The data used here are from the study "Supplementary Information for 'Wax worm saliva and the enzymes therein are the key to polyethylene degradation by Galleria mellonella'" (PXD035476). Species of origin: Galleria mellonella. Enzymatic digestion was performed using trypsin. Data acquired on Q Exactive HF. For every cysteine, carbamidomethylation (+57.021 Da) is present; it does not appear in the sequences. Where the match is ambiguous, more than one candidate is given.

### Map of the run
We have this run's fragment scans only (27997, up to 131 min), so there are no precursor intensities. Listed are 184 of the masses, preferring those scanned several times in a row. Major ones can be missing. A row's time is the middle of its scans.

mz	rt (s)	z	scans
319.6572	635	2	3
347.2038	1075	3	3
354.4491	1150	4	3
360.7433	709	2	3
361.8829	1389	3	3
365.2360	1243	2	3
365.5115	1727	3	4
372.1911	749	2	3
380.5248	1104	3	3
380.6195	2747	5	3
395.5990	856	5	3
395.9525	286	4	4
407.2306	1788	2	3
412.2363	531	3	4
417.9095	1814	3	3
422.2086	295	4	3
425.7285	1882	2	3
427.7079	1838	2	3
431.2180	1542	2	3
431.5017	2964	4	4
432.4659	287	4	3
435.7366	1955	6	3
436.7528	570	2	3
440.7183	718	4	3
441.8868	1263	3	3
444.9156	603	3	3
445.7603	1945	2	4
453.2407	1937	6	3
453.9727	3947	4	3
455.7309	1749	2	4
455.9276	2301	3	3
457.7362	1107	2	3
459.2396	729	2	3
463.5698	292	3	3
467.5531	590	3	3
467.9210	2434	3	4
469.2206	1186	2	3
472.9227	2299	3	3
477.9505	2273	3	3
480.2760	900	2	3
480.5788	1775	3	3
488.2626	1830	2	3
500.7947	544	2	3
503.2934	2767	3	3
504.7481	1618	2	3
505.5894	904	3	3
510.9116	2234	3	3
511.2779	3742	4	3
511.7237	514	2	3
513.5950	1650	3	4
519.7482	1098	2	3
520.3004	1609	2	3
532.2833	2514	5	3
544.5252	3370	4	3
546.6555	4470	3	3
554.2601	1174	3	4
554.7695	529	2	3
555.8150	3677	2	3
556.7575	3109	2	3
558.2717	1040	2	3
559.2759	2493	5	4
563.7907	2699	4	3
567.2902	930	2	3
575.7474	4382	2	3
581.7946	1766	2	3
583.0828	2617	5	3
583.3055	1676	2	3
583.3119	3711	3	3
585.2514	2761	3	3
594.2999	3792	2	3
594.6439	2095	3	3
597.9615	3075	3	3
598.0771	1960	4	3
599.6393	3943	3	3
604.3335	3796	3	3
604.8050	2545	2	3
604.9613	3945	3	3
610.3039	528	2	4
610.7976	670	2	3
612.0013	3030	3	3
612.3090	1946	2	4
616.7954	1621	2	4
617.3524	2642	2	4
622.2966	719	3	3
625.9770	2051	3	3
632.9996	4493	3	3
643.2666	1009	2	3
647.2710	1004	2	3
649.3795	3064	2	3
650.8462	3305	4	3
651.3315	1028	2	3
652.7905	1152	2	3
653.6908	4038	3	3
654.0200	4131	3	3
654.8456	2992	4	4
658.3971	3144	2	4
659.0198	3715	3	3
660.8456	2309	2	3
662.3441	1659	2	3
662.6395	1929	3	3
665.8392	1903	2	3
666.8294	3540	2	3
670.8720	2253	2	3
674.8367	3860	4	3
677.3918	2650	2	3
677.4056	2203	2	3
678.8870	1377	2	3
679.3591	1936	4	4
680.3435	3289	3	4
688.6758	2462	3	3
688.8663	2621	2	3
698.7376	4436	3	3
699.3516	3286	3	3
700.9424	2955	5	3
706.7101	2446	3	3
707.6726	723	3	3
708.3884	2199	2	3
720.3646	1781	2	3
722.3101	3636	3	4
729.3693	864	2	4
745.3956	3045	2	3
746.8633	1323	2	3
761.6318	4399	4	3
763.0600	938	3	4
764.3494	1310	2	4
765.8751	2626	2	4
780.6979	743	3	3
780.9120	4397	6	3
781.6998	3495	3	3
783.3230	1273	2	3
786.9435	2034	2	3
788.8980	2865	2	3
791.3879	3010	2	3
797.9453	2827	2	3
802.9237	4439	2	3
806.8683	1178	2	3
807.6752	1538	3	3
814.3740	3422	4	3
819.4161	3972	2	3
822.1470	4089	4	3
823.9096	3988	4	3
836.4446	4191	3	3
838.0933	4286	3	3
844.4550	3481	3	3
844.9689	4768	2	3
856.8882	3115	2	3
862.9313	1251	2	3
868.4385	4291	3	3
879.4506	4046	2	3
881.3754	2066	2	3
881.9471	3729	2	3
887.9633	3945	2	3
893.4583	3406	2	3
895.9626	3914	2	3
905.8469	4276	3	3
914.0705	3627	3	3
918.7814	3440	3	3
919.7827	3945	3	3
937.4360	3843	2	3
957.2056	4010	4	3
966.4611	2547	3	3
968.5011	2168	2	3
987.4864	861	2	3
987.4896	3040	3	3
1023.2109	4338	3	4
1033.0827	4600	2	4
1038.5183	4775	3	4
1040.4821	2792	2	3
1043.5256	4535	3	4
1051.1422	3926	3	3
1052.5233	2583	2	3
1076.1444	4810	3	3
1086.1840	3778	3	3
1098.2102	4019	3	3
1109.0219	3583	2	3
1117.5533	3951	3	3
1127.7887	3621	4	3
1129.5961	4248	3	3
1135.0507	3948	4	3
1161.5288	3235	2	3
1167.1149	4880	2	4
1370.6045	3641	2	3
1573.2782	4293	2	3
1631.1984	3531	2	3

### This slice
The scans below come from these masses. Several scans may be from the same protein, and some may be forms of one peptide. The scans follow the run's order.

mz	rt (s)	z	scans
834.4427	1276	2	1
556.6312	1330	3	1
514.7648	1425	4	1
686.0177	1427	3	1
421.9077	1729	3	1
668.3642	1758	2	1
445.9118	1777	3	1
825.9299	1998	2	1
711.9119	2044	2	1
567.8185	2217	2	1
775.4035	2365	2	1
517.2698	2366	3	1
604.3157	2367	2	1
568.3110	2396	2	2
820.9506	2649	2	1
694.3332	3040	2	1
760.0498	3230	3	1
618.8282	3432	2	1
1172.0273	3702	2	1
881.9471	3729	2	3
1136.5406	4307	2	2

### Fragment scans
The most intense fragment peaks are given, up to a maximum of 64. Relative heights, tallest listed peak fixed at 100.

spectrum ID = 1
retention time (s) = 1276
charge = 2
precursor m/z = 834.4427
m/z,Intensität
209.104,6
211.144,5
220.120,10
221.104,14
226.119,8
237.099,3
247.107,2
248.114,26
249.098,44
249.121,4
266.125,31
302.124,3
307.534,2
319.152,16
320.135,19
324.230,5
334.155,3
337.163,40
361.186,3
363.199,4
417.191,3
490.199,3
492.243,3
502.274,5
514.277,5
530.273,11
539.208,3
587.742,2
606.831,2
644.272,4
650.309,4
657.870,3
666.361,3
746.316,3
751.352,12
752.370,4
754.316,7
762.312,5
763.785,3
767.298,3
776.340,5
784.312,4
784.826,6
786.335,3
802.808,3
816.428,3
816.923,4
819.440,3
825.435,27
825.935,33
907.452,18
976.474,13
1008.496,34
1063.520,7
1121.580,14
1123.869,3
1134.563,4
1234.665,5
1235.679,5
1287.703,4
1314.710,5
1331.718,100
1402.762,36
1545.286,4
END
Leading candidate: QHAPLLTGVTSAETSR 0.99
From: Carboxylesterase 5A isoform X1 (LOC113518862, A0A6J1WV80)
Peak labels: {"363.199": "y3", "492.243": "y4", "650.309": "y6", "751.352": "y7", "907.452": "y9", "1008.496": "y10", "1121.580": "y11", "1234.665": "y12", "1331.718": "y13", "666.361": "y13++", "1402.762": "y14", "266.125": "b2", "337.163": "b3", "248.114": "b2-H2O", "249.098": "b2-NH3", "319.152": "b3-H2O", "320.135": "b3-NH3", "417.191": "b4-NH3", "530.273": "b5-NH3", "825.435": "precursor-H2O++", "825.935": "precursor-NH3++", "209.104": "internal HA", "211.144": "internal PL", "324.230": "internal PLL", "1235.679": "y12 M+1"}

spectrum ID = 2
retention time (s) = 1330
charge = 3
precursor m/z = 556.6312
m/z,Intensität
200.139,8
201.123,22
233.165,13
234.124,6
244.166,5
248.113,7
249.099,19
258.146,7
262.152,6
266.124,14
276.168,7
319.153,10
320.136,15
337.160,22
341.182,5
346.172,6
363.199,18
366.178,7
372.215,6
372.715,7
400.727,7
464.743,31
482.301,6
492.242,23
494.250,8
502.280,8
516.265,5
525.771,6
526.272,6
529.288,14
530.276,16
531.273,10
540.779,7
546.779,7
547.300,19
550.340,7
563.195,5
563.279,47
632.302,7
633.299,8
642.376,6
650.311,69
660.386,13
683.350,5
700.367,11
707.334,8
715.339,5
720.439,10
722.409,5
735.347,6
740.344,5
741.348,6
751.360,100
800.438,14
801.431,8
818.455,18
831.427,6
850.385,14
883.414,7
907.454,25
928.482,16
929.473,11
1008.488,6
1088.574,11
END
The same neutral mass as scan 1, in a different charge state. Shared peaks include that scan's b2, b3, y3, y4, y6, y7, y9 and y10.
Leading candidate: QHAPLLTGVTSAETSR 0.99
From: Carboxylesterase 5A isoform X1 (LOC113518862, A0A6J1WV80)
Peak labels: {"262.152": "y2", "363.199": "y3", "492.242": "y4", "563.279": "y5", "650.311": "y6", "751.360": "y7", "907.454": "y9", "1008.488": "y10", "266.124": "b2", "337.160": "b3", "547.300": "b5", "660.386": "b6", "818.455": "b8", "346.172": "y3-NH3", "632.302": "y6-H2O", "248.113": "b2-H2O", "249.099": "b2-NH3", "319.153": "b3-H2O", "320.136": "b3-NH3", "529.288": "b5-H2O", "530.276": "b5-NH3", "642.376": "b6-H2O", "372.215": "b7-H2O++", "800.438": "b8-H2O", "801.431": "b8-NH3", "400.727": "b8-H2O++", "1088.574": "b11-NH3", "201.123": "internal VT", "258.146": "internal TGV", "482.301": "internal PLLTG"}

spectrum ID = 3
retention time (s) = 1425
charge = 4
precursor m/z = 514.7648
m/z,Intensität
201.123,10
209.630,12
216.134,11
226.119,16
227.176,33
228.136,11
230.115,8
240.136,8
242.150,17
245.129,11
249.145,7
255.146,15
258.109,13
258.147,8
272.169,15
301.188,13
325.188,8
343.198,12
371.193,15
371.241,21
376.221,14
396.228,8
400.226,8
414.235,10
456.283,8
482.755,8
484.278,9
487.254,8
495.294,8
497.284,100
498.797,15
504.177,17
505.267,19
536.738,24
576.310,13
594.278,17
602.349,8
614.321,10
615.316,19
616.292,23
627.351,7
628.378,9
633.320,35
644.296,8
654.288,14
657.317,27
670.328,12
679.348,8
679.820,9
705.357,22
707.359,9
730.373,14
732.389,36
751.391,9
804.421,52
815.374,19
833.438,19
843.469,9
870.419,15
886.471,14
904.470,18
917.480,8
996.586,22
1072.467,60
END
Leading candidate: ILAGELTASKPCSACPQPR 0.99
From: Carboxylesterase 5A isoform X1 (LOC113518862, A0A6J1WV80)
Peak labels: {"272.169": "y2", "400.226": "y3", "497.284": "y4", "249.145": "y4++", "657.317": "y5", "815.374": "y7", "1072.467": "y9", "536.738": "y9++", "644.296": "y11++", "679.820": "y12++", "227.176": "b2", "484.278": "b5", "255.146": "y2-NH3", "456.283": "a5", "242.150": "internal LAG", "258.109": "internal AGE", "371.193": "internal LAGE"}

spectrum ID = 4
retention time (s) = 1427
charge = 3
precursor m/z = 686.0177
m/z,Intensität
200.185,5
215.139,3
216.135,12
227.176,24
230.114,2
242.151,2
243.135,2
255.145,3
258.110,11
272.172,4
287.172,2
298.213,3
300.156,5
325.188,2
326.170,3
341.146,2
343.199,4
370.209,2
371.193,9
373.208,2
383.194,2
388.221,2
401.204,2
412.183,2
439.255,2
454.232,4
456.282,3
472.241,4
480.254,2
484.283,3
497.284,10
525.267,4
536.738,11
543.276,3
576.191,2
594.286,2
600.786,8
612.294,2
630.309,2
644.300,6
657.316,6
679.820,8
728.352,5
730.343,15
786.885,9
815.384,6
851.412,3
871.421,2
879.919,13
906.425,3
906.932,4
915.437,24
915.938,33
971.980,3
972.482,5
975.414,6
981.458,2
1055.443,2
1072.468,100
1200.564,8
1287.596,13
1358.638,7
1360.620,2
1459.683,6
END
The same neutral mass as scan 3, at another charge and at about the same time. Recurring here: that scan's y2, y4, y5, y7, y9, y9++, y11++ and y12++.
Leading candidate: ILAGELTASKPCSACPQPR 0.99
From: Carboxylesterase 5A isoform X1 (LOC113518862, A0A6J1WV80)
Peak labels: {"272.172": "y2", "497.284": "y4", "657.316": "y5", "728.352": "y6", "815.384": "y7", "975.414": "y8", "1072.468": "y9", "536.738": "y9++", "1200.564": "y10", "600.786": "y10++", "1287.596": "y11", "644.300": "y11++", "1358.638": "y12", "679.820": "y12++", "1459.683": "y13", "730.343": "y13++", "786.885": "y14++", "851.412": "y15++", "879.919": "y16++", "915.437": "y17++", "971.980": "y18++", "227.176": "b2", "298.213": "b3", "255.145": "y2-NH3", "480.254": "y4-NH3", "1055.443": "y9-NH3", "906.425": "y17-H2O++", "906.932": "y17-NH3++", "215.139": "internal LT", "216.135": "internal SK", "242.151": "internal LAG", "243.135": "internal EL", "258.110": "internal AGE", "287.172": "internal ASK", "300.156": "internal GEL", "371.193": "internal LAGE", "373.208": "internal LTAS", "388.221": "internal TASK", "401.204": "internal GELT", "576.191": "internal PCSAC", "915.938": "y17++ M+1", "972.482": "y18++ M+1"}

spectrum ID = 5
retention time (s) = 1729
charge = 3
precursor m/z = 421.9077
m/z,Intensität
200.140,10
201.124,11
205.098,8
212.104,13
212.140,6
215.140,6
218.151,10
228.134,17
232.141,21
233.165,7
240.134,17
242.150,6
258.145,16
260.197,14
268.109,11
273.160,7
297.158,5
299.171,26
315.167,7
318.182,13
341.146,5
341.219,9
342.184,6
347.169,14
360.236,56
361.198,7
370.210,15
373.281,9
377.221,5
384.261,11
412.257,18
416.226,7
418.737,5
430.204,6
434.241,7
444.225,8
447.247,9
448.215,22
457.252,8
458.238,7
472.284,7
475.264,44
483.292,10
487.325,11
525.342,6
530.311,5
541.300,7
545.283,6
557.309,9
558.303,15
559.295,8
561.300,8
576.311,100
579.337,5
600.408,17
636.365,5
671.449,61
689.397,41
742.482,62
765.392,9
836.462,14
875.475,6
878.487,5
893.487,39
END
Leading candidate: LGSLGFITN[Deamidated]GRK 0.99
From: Carboxylesterase 5A isoform X1 (LOC113518862, A0A6J1WV80)
Peak labels: {"360.236": "y3", "475.264": "y4", "576.311": "y5", "689.397": "y6", "836.462": "y7", "418.737": "y7++", "893.487": "y8", "447.247": "y8++", "258.145": "b3", "457.252": "y4-H2O", "458.238": "y4-NH3", "558.303": "y5-H2O", "875.475": "y8-H2O", "240.134": "b3-H2O", "557.309": "b6-H2O", "201.124": "internal SL", "205.098": "internal GF", "215.140": "internal IT", "315.167": "internal GSLG", "318.182": "internal LGF", "430.204": "internal TN[Deamidated]GR"}

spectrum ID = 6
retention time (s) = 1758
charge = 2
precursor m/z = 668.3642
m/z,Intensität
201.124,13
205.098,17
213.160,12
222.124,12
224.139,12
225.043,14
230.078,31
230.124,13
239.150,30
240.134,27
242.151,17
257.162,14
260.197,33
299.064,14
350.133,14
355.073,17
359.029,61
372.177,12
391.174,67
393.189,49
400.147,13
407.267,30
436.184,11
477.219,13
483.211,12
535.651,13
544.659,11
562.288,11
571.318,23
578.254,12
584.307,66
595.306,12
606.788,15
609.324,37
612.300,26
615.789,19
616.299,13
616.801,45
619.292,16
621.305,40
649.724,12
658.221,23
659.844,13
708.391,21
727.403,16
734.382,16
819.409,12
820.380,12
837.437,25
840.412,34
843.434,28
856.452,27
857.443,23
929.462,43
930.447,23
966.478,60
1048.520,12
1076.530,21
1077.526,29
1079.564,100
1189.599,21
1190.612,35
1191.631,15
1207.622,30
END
Leading candidate: KQLEEVSDFIK 0.99
From: Carboxylesterase 5A isoform X1 (LOC113518862, A0A6J1WV80)
Peak labels: {"260.197": "y2", "407.267": "y3", "609.324": "y5", "708.391": "y6", "837.437": "y7", "966.478": "y8", "1079.564": "y9", "1207.622": "y10", "257.162": "b2", "727.403": "b6", "929.462": "b8", "1076.530": "b9", "1189.599": "b10", "595.306": "b10++", "1190.612": "y10-NH3", "239.150": "b2-H2O", "240.134": "b2-NH3", "659.844": "precursor-NH3++", "350.133": "internal SDF", "372.177": "internal LEE"}

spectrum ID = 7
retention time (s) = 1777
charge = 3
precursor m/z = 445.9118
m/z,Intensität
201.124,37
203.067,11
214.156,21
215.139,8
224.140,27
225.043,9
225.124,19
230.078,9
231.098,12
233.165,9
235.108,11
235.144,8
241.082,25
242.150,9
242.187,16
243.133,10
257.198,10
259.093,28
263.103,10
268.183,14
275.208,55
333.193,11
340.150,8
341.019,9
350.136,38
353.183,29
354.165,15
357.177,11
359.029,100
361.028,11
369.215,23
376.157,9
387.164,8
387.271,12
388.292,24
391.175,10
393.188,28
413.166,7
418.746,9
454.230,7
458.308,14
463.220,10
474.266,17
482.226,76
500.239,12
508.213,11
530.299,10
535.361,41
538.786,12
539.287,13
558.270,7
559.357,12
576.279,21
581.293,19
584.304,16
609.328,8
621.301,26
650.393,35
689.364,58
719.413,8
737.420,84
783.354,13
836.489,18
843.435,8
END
Leading candidate: QLEEVSDFIKK 0.99
From: Carboxylesterase 5A isoform X1 (LOC113518862, A0A6J1WV80)
Peak labels: {"275.208": "y2", "388.292": "y3", "535.361": "y4", "268.183": "y4++", "650.393": "y5", "737.420": "y6", "369.215": "y6++", "836.489": "y7", "418.746": "y7++", "242.150": "b2", "500.239": "b4", "257.198": "y2-H2O", "719.413": "y6-H2O", "474.266": "y8-H2O++", "538.786": "y9-H2O++", "224.140": "b2-H2O", "225.124": "b2-NH3", "353.183": "b3-H2O", "354.165": "b3-NH3", "482.226": "b4-H2O", "581.293": "b5-H2O", "783.354": "b7-H2O", "214.156": "a2", "203.067": "internal SD", "215.139": "internal LE-CO", "231.098": "internal EE-CO", "235.108": "internal DF-CO", "241.082": "internal EE-H2O", "242.187": "internal IK", "243.133": "internal LE", "259.093": "internal EE", "263.103": "internal DF", "350.136": "internal SDF", "463.220": "internal SDFI", "539.287": "y9-H2O++ M+1"}

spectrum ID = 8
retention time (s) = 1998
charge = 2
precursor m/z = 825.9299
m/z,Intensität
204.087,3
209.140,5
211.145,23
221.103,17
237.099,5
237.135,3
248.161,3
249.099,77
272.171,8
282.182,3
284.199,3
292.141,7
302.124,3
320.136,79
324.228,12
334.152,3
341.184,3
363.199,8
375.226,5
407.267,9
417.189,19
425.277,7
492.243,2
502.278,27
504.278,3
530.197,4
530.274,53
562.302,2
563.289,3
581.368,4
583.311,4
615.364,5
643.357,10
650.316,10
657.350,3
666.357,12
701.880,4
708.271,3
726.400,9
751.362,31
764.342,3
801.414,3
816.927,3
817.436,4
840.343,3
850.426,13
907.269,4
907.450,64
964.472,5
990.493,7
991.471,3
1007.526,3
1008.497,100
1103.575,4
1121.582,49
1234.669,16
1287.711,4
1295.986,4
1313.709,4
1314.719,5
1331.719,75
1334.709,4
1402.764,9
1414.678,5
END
Against scan 1, this peptide measures about 17.03 Da lighter. The peaks in common include that scan's y7, y9, y10, y11, y12, y13, y13++ and y14. Shifted by that mass: that scan's b2 to 249.099, b3 to 320.136.
Leading candidate: [Gln->pyro-Glu]-QHAPLLTGVTSAETSR 0.99
From: Carboxylesterase 5A isoform X1 (LOC113518862, A0A6J1WV80)
Peak labels: {"363.199": "y3", "492.243": "y4", "650.316": "y6", "751.362": "y7", "850.426": "y8", "907.450": "y9", "1008.497": "y10", "1121.582": "y11", "1234.669": "y12", "1331.719": "y13", "666.357": "y13++", "1402.764": "y14", "701.880": "y14++", "249.099": "b2", "320.136": "b3", "417.189": "b4", "530.274": "b5", "643.357": "b6", "990.493": "y10-H2O", "991.471": "y10-NH3", "1103.575": "y11-H2O", "1313.709": "y13-H2O", "302.124": "b3-H2O", "726.400": "b7-H2O", "221.103": "a2", "292.141": "a3", "502.278": "a5", "615.364": "a6", "816.927": "precursor-H2O++", "211.145": "internal PL", "282.182": "internal APL", "324.228": "internal PLL", "425.277": "internal PLLT", "581.368": "internal PLLTGV", "817.436": "precursor-H2O++ M+1", "1314.719": "y13-H2O M+1"}

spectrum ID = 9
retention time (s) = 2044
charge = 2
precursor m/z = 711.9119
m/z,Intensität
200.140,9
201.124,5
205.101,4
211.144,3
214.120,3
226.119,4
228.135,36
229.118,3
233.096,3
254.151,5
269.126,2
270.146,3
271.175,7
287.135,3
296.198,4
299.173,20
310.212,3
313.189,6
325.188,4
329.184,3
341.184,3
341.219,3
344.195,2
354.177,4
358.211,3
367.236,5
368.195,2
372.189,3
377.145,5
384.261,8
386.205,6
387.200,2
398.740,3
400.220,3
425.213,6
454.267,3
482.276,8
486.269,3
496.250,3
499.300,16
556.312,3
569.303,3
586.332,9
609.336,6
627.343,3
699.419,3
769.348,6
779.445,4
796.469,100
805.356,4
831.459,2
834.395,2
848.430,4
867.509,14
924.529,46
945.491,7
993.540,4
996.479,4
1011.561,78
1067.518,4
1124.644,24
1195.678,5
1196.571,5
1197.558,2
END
Leading candidate: GVAALSGAPLSPGAVR 0.99
From: Carboxylesterase 5A isoform X1 (LOC113518862, A0A6J1WV80)
Peak labels: {"499.300": "y5", "586.332": "y6", "699.419": "y7", "796.469": "y8", "398.740": "y8++", "867.509": "y9", "1011.561": "y11", "1124.644": "y12", "1195.678": "y13", "228.135": "b3", "299.173": "b4", "556.312": "b7", "627.343": "b8", "924.529": "b11", "482.276": "y5-NH3", "569.303": "y6-NH3", "779.445": "y8-NH3", "993.540": "y11-H2O", "609.336": "b8-H2O", "200.140": "a3", "271.175": "a4", "201.124": "internal LS", "211.144": "internal PL", "226.119": "internal GAP", "325.188": "internal PGAV", "329.184": "internal ALSG"}

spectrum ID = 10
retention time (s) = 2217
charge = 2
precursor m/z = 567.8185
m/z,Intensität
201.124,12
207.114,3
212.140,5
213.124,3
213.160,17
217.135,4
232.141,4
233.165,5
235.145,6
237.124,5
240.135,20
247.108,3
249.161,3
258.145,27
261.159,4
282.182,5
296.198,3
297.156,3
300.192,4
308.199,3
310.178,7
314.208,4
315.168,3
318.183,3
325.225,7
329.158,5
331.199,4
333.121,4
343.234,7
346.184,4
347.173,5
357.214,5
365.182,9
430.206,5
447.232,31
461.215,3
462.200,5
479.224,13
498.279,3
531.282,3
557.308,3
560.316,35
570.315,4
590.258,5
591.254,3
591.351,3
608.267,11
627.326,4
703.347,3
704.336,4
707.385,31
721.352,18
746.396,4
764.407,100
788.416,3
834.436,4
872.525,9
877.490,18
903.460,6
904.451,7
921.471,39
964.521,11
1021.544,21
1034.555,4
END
Compared with scan 5, the neutral mass is about 129.08 Da lighter. The peaks in common include that scan's b3. Moved by the same mass: that scan's y4 to 346.184 (y3 here), y5 to 447.232 (y4 here), y6 to 560.316 (y5 here), y7 to 707.385 (y6 here), y8 to 764.407 (y7 here).
Leading candidate: LGSLGFITNGR 0.99
From: Carboxylesterase 5A isoform X1 (LOC113518862, A0A6J1WV80)
Peak labels: {"232.141": "y2", "346.184": "y3", "447.232": "y4", "560.316": "y5", "707.385": "y6", "764.407": "y7", "877.490": "y8", "964.521": "y9", "1021.544": "y10", "258.145": "b3", "329.158": "y3-NH3", "430.206": "y4-NH3", "746.396": "y7-H2O", "240.135": "b3-H2O", "557.308": "b6-H2O", "201.124": "internal SL", "233.165": "internal FI-CO", "261.159": "internal FI", "315.168": "internal GSLG", "318.183": "internal LGF"}

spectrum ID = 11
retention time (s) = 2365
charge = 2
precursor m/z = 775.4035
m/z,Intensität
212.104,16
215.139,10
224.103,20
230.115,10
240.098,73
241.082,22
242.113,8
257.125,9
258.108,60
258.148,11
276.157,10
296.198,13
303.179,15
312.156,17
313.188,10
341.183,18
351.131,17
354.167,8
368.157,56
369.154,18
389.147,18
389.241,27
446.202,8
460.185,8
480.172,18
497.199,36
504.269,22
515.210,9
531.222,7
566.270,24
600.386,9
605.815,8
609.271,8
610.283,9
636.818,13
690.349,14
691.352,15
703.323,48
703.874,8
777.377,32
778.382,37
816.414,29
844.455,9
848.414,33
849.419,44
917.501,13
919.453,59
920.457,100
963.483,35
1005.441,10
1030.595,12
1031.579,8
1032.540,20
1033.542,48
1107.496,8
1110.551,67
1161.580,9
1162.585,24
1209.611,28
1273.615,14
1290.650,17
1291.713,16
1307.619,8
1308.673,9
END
Leading candidate: GSPVVFFIHGGNYR 0.99
From: Carboxylesterase 5A isoform X1 (LOC113518862, A0A6J1WV80)
Peak labels: {"566.270": "y5", "703.323": "y6", "816.414": "y7", "963.483": "y8", "1110.551": "y9", "1209.611": "y10", "242.113": "b3", "341.183": "b4", "224.103": "b3-H2O", "313.188": "a4", "296.198": "internal PVV"}
Probable co-eluting peptide: EQQEIAASWDLEK, 2+, precursor 773.88. Ions: b2 258.108, y2 276.157, y3 389.241, y4 504.269, b4 515.210, y5 690.349, y6 777.377, y7 848.414, y8 919.453, y9 1032.540, y10 1161.580

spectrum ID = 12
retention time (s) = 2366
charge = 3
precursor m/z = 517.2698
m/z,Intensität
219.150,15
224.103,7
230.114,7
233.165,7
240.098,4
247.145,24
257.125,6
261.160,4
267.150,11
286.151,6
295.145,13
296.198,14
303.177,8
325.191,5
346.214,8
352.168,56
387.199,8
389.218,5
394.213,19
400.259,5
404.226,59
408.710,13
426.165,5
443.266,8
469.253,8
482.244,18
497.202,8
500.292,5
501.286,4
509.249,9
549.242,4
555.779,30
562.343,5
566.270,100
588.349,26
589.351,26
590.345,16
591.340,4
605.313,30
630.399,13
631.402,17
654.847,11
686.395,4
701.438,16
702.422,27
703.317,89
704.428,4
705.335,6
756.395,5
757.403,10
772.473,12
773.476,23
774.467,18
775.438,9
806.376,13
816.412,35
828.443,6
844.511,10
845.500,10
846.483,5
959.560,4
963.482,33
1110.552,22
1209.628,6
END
The same neutral mass as scan 11, in a different charge state and at about the same time. Shared peaks include scan 11's y5, y7, y8, y9 and y10.
Leading candidate: GSPVVFFIHGGNYR 0.99
From: Carboxylesterase 5A isoform X1 (LOC113518862, A0A6J1WV80)
Peak labels: {"509.249": "y4", "566.270": "y5", "352.168": "y6++", "816.412": "y7", "408.710": "y7++", "963.482": "y8", "482.244": "y8++", "1110.552": "y9", "555.779": "y9++", "1209.628": "y10", "605.313": "y10++", "654.847": "y11++", "469.253": "y12+++", "549.242": "y5-NH3", "224.103": "b3-H2O", "219.150": "internal VF-CO", "233.165": "internal FI-CO", "247.145": "internal VF", "261.160": "internal FI", "267.150": "internal FF-CO", "295.145": "internal FF", "296.198": "internal PVV", "346.214": "internal VVF", "394.213": "internal VFF", "443.266": "internal PVVF"}

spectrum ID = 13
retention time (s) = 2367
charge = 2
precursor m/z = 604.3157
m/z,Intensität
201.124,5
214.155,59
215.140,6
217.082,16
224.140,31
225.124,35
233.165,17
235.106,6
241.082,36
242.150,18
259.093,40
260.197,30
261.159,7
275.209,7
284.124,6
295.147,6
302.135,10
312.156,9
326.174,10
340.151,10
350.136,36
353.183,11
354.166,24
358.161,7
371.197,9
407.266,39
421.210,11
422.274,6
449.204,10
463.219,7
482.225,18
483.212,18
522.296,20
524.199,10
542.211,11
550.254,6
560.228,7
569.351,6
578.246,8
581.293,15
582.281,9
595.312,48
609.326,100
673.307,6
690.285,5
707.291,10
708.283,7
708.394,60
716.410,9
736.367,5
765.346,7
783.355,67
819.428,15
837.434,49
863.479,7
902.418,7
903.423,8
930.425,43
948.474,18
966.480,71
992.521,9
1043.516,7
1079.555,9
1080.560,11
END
Compared with scan 7, this peptide measures about 128.10 Da lighter. The peaks in common include scan 7's b2. Shifted by that mass: scan 7's y3 to 260.197 (y2 here), y4 to 407.266 (y3 here), y5 to 522.296 (y4 here), y6 to 609.326 (y5 here), y7 to 708.394 (y6 here).
Leading candidate: QLEEVSDFIK 0.99
From: Carboxylesterase 5A isoform X1 (LOC113518862, A0A6J1WV80)
Peak labels: {"260.197": "y2", "407.266": "y3", "522.296": "y4", "609.326": "y5", "708.394": "y6", "837.434": "y7", "966.480": "y8", "1079.555": "y9", "242.150": "b2", "371.197": "b3", "819.428": "y7-H2O", "948.474": "y8-H2O", "224.140": "b2-H2O", "225.124": "b2-NH3", "353.183": "b3-H2O", "354.166": "b3-NH3", "482.225": "b4-H2O", "483.212": "b4-NH3", "581.293": "b5-H2O", "582.281": "b5-NH3", "783.355": "b7-H2O", "930.425": "b8-H2O", "214.155": "a2", "595.312": "precursor-H2O++", "233.165": "internal FI-CO", "241.082": "internal EE-H2O", "259.093": "internal EE", "261.159": "internal FI", "284.124": "internal VSD-H2O", "302.135": "internal VSD", "340.151": "internal EEV-H2O", "350.136": "internal SDF", "358.161": "internal EEV", "449.204": "internal VSDF", "463.219": "internal SDFI", "1080.560": "y9 M+1"}

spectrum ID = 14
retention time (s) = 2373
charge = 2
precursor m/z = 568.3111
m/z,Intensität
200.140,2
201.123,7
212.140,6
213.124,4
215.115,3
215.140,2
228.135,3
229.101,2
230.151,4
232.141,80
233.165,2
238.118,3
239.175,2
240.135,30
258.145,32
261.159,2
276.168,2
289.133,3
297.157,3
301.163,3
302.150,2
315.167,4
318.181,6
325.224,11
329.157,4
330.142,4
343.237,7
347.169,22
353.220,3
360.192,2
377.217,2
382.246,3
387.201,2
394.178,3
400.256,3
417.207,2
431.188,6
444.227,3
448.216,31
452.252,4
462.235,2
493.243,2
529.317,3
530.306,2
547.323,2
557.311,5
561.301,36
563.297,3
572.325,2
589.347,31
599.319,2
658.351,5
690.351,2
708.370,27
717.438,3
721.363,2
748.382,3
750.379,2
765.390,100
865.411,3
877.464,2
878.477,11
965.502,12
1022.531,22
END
Against scan 10, the neutral mass is about 0.99 Da heavier. Shared peaks include that scan's b3 and y2. Moved by the same mass: that scan's y3 to 347.169, y4 to 448.216, y5 to 561.301, y6 to 708.370, y7 to 765.390.
Leading candidate: LGSLGFITN[Deamidated]GR 0.99
From: Carboxylesterase 5A isoform X1 (LOC113518862, A0A6J1WV80)
Peak labels: {"232.141": "y2", "347.169": "y3", "448.216": "y4", "561.301": "y5", "708.370": "y6", "765.390": "y7", "878.477": "y8", "965.502": "y9", "1022.531": "y10", "258.145": "b3", "215.115": "y2-NH3", "329.157": "y3-H2O", "330.142": "y3-NH3", "431.188": "y4-NH3", "240.135": "b3-H2O", "353.220": "b4-H2O", "557.311": "b6-H2O", "230.151": "a3", "201.123": "internal SL", "215.140": "internal IT", "233.165": "internal FI-CO", "261.159": "internal FI", "315.167": "internal GSLG", "318.181": "internal LGF"}

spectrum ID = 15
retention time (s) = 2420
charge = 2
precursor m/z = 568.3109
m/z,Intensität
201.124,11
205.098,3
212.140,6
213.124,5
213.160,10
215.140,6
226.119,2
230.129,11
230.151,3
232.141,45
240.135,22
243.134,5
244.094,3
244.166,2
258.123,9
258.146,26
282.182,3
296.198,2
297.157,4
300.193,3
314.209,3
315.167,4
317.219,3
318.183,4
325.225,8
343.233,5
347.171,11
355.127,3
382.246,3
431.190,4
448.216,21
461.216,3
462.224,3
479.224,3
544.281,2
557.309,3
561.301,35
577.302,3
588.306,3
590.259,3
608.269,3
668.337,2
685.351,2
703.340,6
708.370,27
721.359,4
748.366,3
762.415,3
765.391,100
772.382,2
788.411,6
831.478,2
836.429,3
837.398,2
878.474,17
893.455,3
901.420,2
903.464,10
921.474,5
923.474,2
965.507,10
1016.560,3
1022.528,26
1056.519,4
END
Same precursor as scan 14. The peaks in common include scan 14's y3, y4, y5, y6, y7, y8, y9 and y10.
Leading candidate: LGSLGFITN[Deamidated]GR 0.99
From: Carboxylesterase 5A isoform X1 (LOC113518862, A0A6J1WV80)
Peak labels: {"232.141": "y2", "347.171": "y3", "448.216": "y4", "561.301": "y5", "708.370": "y6", "765.391": "y7", "878.474": "y8", "965.507": "y9", "1022.528": "y10", "258.146": "b3", "431.190": "y4-NH3", "748.366": "y7-NH3", "240.135": "b3-H2O", "557.309": "b6-H2O", "230.151": "a3", "201.124": "internal SL", "205.098": "internal GF", "215.140": "internal IT", "315.167": "internal GSLG", "318.183": "internal LGF"}

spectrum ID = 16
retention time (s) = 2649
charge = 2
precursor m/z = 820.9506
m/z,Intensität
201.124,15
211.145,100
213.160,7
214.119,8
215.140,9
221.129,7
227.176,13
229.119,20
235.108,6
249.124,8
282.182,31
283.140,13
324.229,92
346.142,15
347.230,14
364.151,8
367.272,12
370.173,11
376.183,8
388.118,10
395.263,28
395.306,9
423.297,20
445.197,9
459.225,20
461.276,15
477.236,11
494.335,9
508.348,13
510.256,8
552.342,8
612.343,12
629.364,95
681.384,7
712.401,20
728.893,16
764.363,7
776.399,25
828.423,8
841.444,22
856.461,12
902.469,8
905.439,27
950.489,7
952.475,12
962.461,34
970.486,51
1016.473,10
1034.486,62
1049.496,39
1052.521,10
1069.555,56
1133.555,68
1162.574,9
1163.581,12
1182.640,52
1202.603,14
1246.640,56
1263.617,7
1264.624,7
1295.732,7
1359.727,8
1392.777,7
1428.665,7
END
Leading candidate: ALPILVEEM[Oxidation]PANSLK 0.99
From: Carboxylesterase 5A isoform X1 (LOC113518862, A0A6J1WV80)
Peak labels: {"347.230": "y3", "461.276": "y4", "629.364": "y6", "776.399": "y7", "905.439": "y8", "1034.486": "y9", "1133.555": "y10", "1246.640": "y11", "1359.727": "y12", "728.893": "y13++", "282.182": "b3", "395.263": "b4", "508.348": "b5", "612.343": "y6-NH3", "712.401": "y7-CH4SO", "841.444": "y8-CH4SO", "970.486": "y9-CH4SO", "1016.473": "y9-H2O", "1069.555": "y10-CH4SO", "1182.640": "y11-CH4SO", "1295.732": "y12-CH4SO", "1392.777": "y13-CH4SO", "367.272": "a4", "283.140": "internal PAN", "324.229": "internal LPI", "370.173": "internal PANS", "423.297": "internal PILV", "552.342": "internal PILVE", "681.384": "internal PILVEE"}
Probable co-eluting peptide: IDFTISPTTCQLDK, 2+, precursor 819.91. Ions: b2 229.119, b4 477.236, y6 764.363, y8 962.461, y9 1049.496, y10 1162.574

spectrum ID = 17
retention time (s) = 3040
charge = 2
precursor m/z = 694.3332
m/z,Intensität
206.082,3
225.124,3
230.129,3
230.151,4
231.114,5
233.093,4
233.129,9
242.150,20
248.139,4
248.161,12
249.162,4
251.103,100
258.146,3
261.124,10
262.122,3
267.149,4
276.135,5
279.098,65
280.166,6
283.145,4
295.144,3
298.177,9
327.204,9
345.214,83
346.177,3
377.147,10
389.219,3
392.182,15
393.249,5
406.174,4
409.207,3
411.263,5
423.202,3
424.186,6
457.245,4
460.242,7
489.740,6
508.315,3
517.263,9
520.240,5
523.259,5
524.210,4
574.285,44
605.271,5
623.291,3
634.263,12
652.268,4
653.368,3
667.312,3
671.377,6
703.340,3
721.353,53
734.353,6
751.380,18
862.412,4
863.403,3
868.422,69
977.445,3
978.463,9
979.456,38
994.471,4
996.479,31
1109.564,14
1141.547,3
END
Leading candidate: DYIQFFGGDPTK 0.99
From: Carboxylesterase 5A isoform X1 (LOC113518862, A0A6J1WV80)
Peak labels: {"248.161": "y2", "345.214": "y3", "460.242": "y4", "517.263": "y5", "574.285": "y6", "721.353": "y7", "868.422": "y8", "996.479": "y9", "1109.564": "y10", "279.098": "b2", "392.182": "b3", "520.240": "b4", "667.312": "b5", "230.151": "y2-H2O", "327.204": "y3-H2O", "703.340": "y7-H2O", "978.463": "y9-H2O", "979.456": "y9-NH3", "489.740": "y9-H2O++", "251.103": "a2", "242.150": "internal IQ", "248.139": "internal QF-CO", "267.149": "internal FF-CO", "276.135": "internal QF", "295.144": "internal FF", "377.147": "internal FGGD", "389.219": "internal IQF", "423.202": "internal QFF"}

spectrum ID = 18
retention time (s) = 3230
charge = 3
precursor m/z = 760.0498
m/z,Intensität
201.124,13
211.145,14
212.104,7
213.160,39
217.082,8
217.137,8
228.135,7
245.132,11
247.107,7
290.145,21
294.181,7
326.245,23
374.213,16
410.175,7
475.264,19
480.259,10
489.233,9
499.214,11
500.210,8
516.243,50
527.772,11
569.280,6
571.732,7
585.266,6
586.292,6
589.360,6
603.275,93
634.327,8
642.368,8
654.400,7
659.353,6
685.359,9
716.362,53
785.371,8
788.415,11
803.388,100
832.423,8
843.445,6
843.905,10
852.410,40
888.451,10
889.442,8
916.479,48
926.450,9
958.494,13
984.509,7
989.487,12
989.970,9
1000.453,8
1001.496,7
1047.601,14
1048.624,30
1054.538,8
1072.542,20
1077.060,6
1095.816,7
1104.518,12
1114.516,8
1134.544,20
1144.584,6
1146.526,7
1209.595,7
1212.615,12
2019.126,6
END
Leading candidate: VIIMGQGSGASAASMLSLSPEDR picked at isotope +1 0.99
From: Carboxylesterase 5A isoform X1 (LOC113518862, A0A6J1WV80)
Peak labels: {"290.145": "y2", "516.243": "y4", "603.275": "y5", "716.362": "y6", "803.388": "y7", "916.479": "y8", "1134.544": "y10", "213.160": "b2", "326.245": "b3", "642.368": "b6", "843.445": "b9", "1001.496": "b11", "1072.542": "b12", "499.214": "y4-NH3", "585.266": "y5-H2O", "785.371": "y7-H2O", "1054.538": "b12-H2O", "1212.615": "b14-H2O", "201.124": "internal LS", "217.137": "internal IM-CO", "245.132": "internal IM"}

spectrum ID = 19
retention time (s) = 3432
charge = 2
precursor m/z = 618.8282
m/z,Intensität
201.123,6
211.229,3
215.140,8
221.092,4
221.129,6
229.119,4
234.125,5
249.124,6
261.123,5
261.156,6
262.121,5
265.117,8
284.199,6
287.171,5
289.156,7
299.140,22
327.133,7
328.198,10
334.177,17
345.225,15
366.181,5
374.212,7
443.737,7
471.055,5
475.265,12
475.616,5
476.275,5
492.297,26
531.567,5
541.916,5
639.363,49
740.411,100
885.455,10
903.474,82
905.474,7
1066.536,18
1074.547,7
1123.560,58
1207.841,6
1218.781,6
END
Leading candidate: LGYYTFFGIR 0.99
From: Carboxylesterase 5A isoform X1 (LOC113518862, A0A6J1WV80)
Peak labels: {"345.225": "y3", "492.297": "y4", "639.363": "y5", "740.411": "y6", "903.474": "y7", "1066.536": "y8", "1123.560": "y9", "334.177": "b3", "328.198": "y3-NH3", "475.265": "y4-NH3", "221.092": "internal GY", "221.129": "internal TF-CO", "249.124": "internal TF", "265.117": "internal YT", "299.140": "internal YY-CO", "327.133": "internal YY"}

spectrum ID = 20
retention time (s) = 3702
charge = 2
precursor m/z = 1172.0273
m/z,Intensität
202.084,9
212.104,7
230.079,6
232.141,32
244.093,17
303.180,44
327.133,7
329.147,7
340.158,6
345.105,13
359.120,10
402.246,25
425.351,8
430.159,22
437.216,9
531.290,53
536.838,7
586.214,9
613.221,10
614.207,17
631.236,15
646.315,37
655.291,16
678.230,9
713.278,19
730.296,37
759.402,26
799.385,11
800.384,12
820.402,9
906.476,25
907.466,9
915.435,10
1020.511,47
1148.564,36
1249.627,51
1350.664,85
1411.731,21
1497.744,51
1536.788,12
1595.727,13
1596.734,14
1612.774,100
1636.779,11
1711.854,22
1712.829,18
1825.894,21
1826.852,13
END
Leading candidate: ADQDSNVDFTTQNFLDEVAGR picked at isotope +1 0.90
From: Carboxylesterase 5A isoform X1 (LOC113518862, A0A6J1WV80)
Peak labels: {"232.141": "y2", "303.180": "y3", "402.246": "y4", "531.290": "y5", "646.315": "y6", "759.402": "y7", "906.476": "y8", "1020.511": "y9", "1148.564": "y10", "1249.627": "y11", "1350.664": "y12", "1497.744": "y13", "1612.774": "y14", "1711.854": "y15", "1825.894": "y16", "430.159": "b4", "631.236": "b6", "730.296": "b7", "1595.727": "y14-NH3", "613.221": "b6-H2O", "614.207": "b6-NH3", "713.278": "b7-NH3", "202.084": "internal SN", "244.093": "internal DQ", "329.147": "internal NVD", "359.120": "internal DQD", "1596.734": "y14-NH3 M+1"}

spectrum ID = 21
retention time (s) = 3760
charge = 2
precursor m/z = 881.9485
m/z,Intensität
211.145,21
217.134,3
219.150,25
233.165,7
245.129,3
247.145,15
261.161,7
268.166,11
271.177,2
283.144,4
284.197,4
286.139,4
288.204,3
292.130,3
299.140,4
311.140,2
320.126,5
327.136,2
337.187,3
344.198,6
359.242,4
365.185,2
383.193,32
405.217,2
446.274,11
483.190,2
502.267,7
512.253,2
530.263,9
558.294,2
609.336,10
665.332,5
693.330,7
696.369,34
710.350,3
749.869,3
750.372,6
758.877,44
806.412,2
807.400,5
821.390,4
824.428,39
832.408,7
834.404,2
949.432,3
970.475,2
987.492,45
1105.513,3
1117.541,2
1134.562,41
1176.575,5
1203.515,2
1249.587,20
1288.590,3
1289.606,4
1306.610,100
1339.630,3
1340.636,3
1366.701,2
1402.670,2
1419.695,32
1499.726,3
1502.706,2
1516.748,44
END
Leading candidate: VFPLGDFYQSYSAIR 0.99
From: Carboxylesterase 5A isoform X1 (LOC113518862, A0A6J1WV80)
Peak labels: {"288.204": "y2", "359.242": "y3", "446.274": "y4", "609.336": "y5", "696.369": "y6", "824.428": "y7", "987.492": "y8", "1134.562": "y9", "1249.587": "y10", "1306.610": "y11", "1419.695": "y12", "710.350": "y12++", "1516.748": "y13", "758.877": "y13++", "832.408": "y14++", "247.145": "b2", "344.198": "b3", "271.177": "y2-NH3", "806.412": "y7-H2O", "807.400": "y7-NH3", "970.475": "y8-NH3", "1117.541": "y9-NH3", "1288.590": "y11-H2O", "1402.670": "y12-NH3", "1499.726": "y13-NH3", "749.869": "y13-H2O++", "219.150": "a2", "211.145": "internal PL", "217.134": "internal FP-CO", "245.129": "internal FP", "268.166": "internal PLG", "283.144": "internal FY-CO", "286.139": "internal LGD", "292.130": "internal YQ", "311.140": "internal FY", "320.126": "internal GDF", "383.193": "internal PLGD", "483.190": "internal GDFY", "530.263": "internal PLGDF", "693.330": "internal PLGDFY"}

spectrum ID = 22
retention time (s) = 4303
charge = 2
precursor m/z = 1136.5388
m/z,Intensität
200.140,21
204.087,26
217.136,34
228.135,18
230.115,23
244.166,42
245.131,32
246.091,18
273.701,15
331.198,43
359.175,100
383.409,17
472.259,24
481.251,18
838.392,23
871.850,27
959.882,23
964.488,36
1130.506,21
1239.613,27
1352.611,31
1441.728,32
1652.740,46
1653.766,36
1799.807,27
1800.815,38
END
Leading candidate: LMNIFGNEDCLCLNVFSPK picked at isotope +1 0.90
From: Carboxylesterase 5A isoform X1 (LOC113518862, A0A6J1WV80)
Peak labels: {"244.166": "y2", "331.198": "y3", "964.488": "y8", "1652.740": "y14", "1799.807": "y15", "245.131": "b2", "359.175": "b3", "472.259": "b4", "217.136": "a2", "200.140": "internal NI-CO", "228.135": "internal NI", "246.091": "internal MN", "1800.815": "y15 M+1"}

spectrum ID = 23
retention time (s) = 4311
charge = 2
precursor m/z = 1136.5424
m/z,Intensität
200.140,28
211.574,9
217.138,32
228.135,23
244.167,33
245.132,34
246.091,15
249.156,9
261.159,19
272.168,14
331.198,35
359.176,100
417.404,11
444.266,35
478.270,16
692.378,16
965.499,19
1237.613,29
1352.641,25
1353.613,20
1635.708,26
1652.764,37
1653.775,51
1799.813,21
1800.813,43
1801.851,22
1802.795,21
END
Leading candidate: LMNIFGNEDCLCLNVFSPK picked at isotope +1 0.99
From: Carboxylesterase 5A isoform X1 (LOC113518862, A0A6J1WV80)
Peak labels: {"244.167": "y2", "331.198": "y3", "478.270": "y4", "1237.613": "y10", "1352.641": "y11", "1652.764": "y14", "1799.813": "y15", "245.132": "b2", "359.176": "b3", "1635.708": "y14-NH3", "217.138": "a2", "200.140": "internal NI-CO", "228.135": "internal NI", "246.091": "internal MN", "261.159": "internal IF", "1653.775": "y14 M+1", "1800.813": "y15 M+1"}

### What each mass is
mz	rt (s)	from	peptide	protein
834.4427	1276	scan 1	QHAPLLTGVTSAETSR	Carboxylesterase 5A isoform X1 (A0A6J1WV80)
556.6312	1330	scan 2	QHAPLLTGVTSAETSR	Carboxylesterase 5A isoform X1 (A0A6J1WV80)
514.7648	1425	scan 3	ILAGELTASKPCSACPQPR	Carboxylesterase 5A isoform X1 (A0A6J1WV80)
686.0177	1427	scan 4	ILAGELTASKPCSACPQPR	Carboxylesterase 5A isoform X1 (A0A6J1WV80)
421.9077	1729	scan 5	LGSLGFITN[Deamidated]GRK	Carboxylesterase 5A isoform X1 (A0A6J1WV80)
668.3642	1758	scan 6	KQLEEVSDFIK	Carboxylesterase 5A isoform X1 (A0A6J1WV80)
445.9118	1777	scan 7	QLEEVSDFIKK	Carboxylesterase 5A isoform X1 (A0A6J1WV80)
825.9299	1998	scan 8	[Gln->pyro-Glu]-QHAPLLTGVTSAETSR	Carboxylesterase 5A isoform X1 (A0A6J1WV80)
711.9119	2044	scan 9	GVAALSGAPLSPGAVR	Carboxylesterase 5A isoform X1 (A0A6J1WV80)
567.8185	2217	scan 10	LGSLGFITNGR	Carboxylesterase 5A isoform X1 (A0A6J1WV80)
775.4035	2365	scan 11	GSPVVFFIHGGNYR	Carboxylesterase 5A isoform X1 (A0A6J1WV80)
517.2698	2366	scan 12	GSPVVFFIHGGNYR	Carboxylesterase 5A isoform X1 (A0A6J1WV80)
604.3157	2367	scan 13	QLEEVSDFIK	Carboxylesterase 5A isoform X1 (A0A6J1WV80)
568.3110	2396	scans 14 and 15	LGSLGFITN[Deamidated]GR	Carboxylesterase 5A isoform X1 (A0A6J1WV80)
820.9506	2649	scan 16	ALPILVEEM[Oxidation]PANSLK	Carboxylesterase 5A isoform X1 (A0A6J1WV80)
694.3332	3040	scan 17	DYIQFFGGDPTK	Carboxylesterase 5A isoform X1 (A0A6J1WV80)
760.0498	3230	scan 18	VIIMGQGSGASAASMLSLSPEDR picked at isotope +1	Carboxylesterase 5A isoform X1 (A0A6J1WV80)
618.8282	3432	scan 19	LGYYTFFGIR	Carboxylesterase 5A isoform X1 (A0A6J1WV80)
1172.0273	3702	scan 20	ADQDSNVDFTTQNFLDEVAGR picked at isotope +1	Carboxylesterase 5A isoform X1 (A0A6J1WV80)
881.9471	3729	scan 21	VFPLGDFYQSYSAIR	Carboxylesterase 5A isoform X1 (A0A6J1WV80)
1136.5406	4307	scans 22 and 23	LMNIFGNEDCLCLNVFSPK picked at isotope +1	Carboxylesterase 5A isoform X1 (A0A6J1WV80)

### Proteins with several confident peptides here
- Scans 1, 2, 3, 4, 5, 6, 7, 8, 9, 10, 11, 12, 13, 14, 15, 16, 17, 18, 19, 20, 21, 22 and 23: 16 peptides of Carboxylesterase 5A isoform X1 (LOC113518862, A0A6J1WV80). These scans cover residues 58-67, 85-122, 129-142, 168-179, 199-233, 237-252, 291-311, 326-340, 344-359, 371-382 and 411-425 of its 679 residues.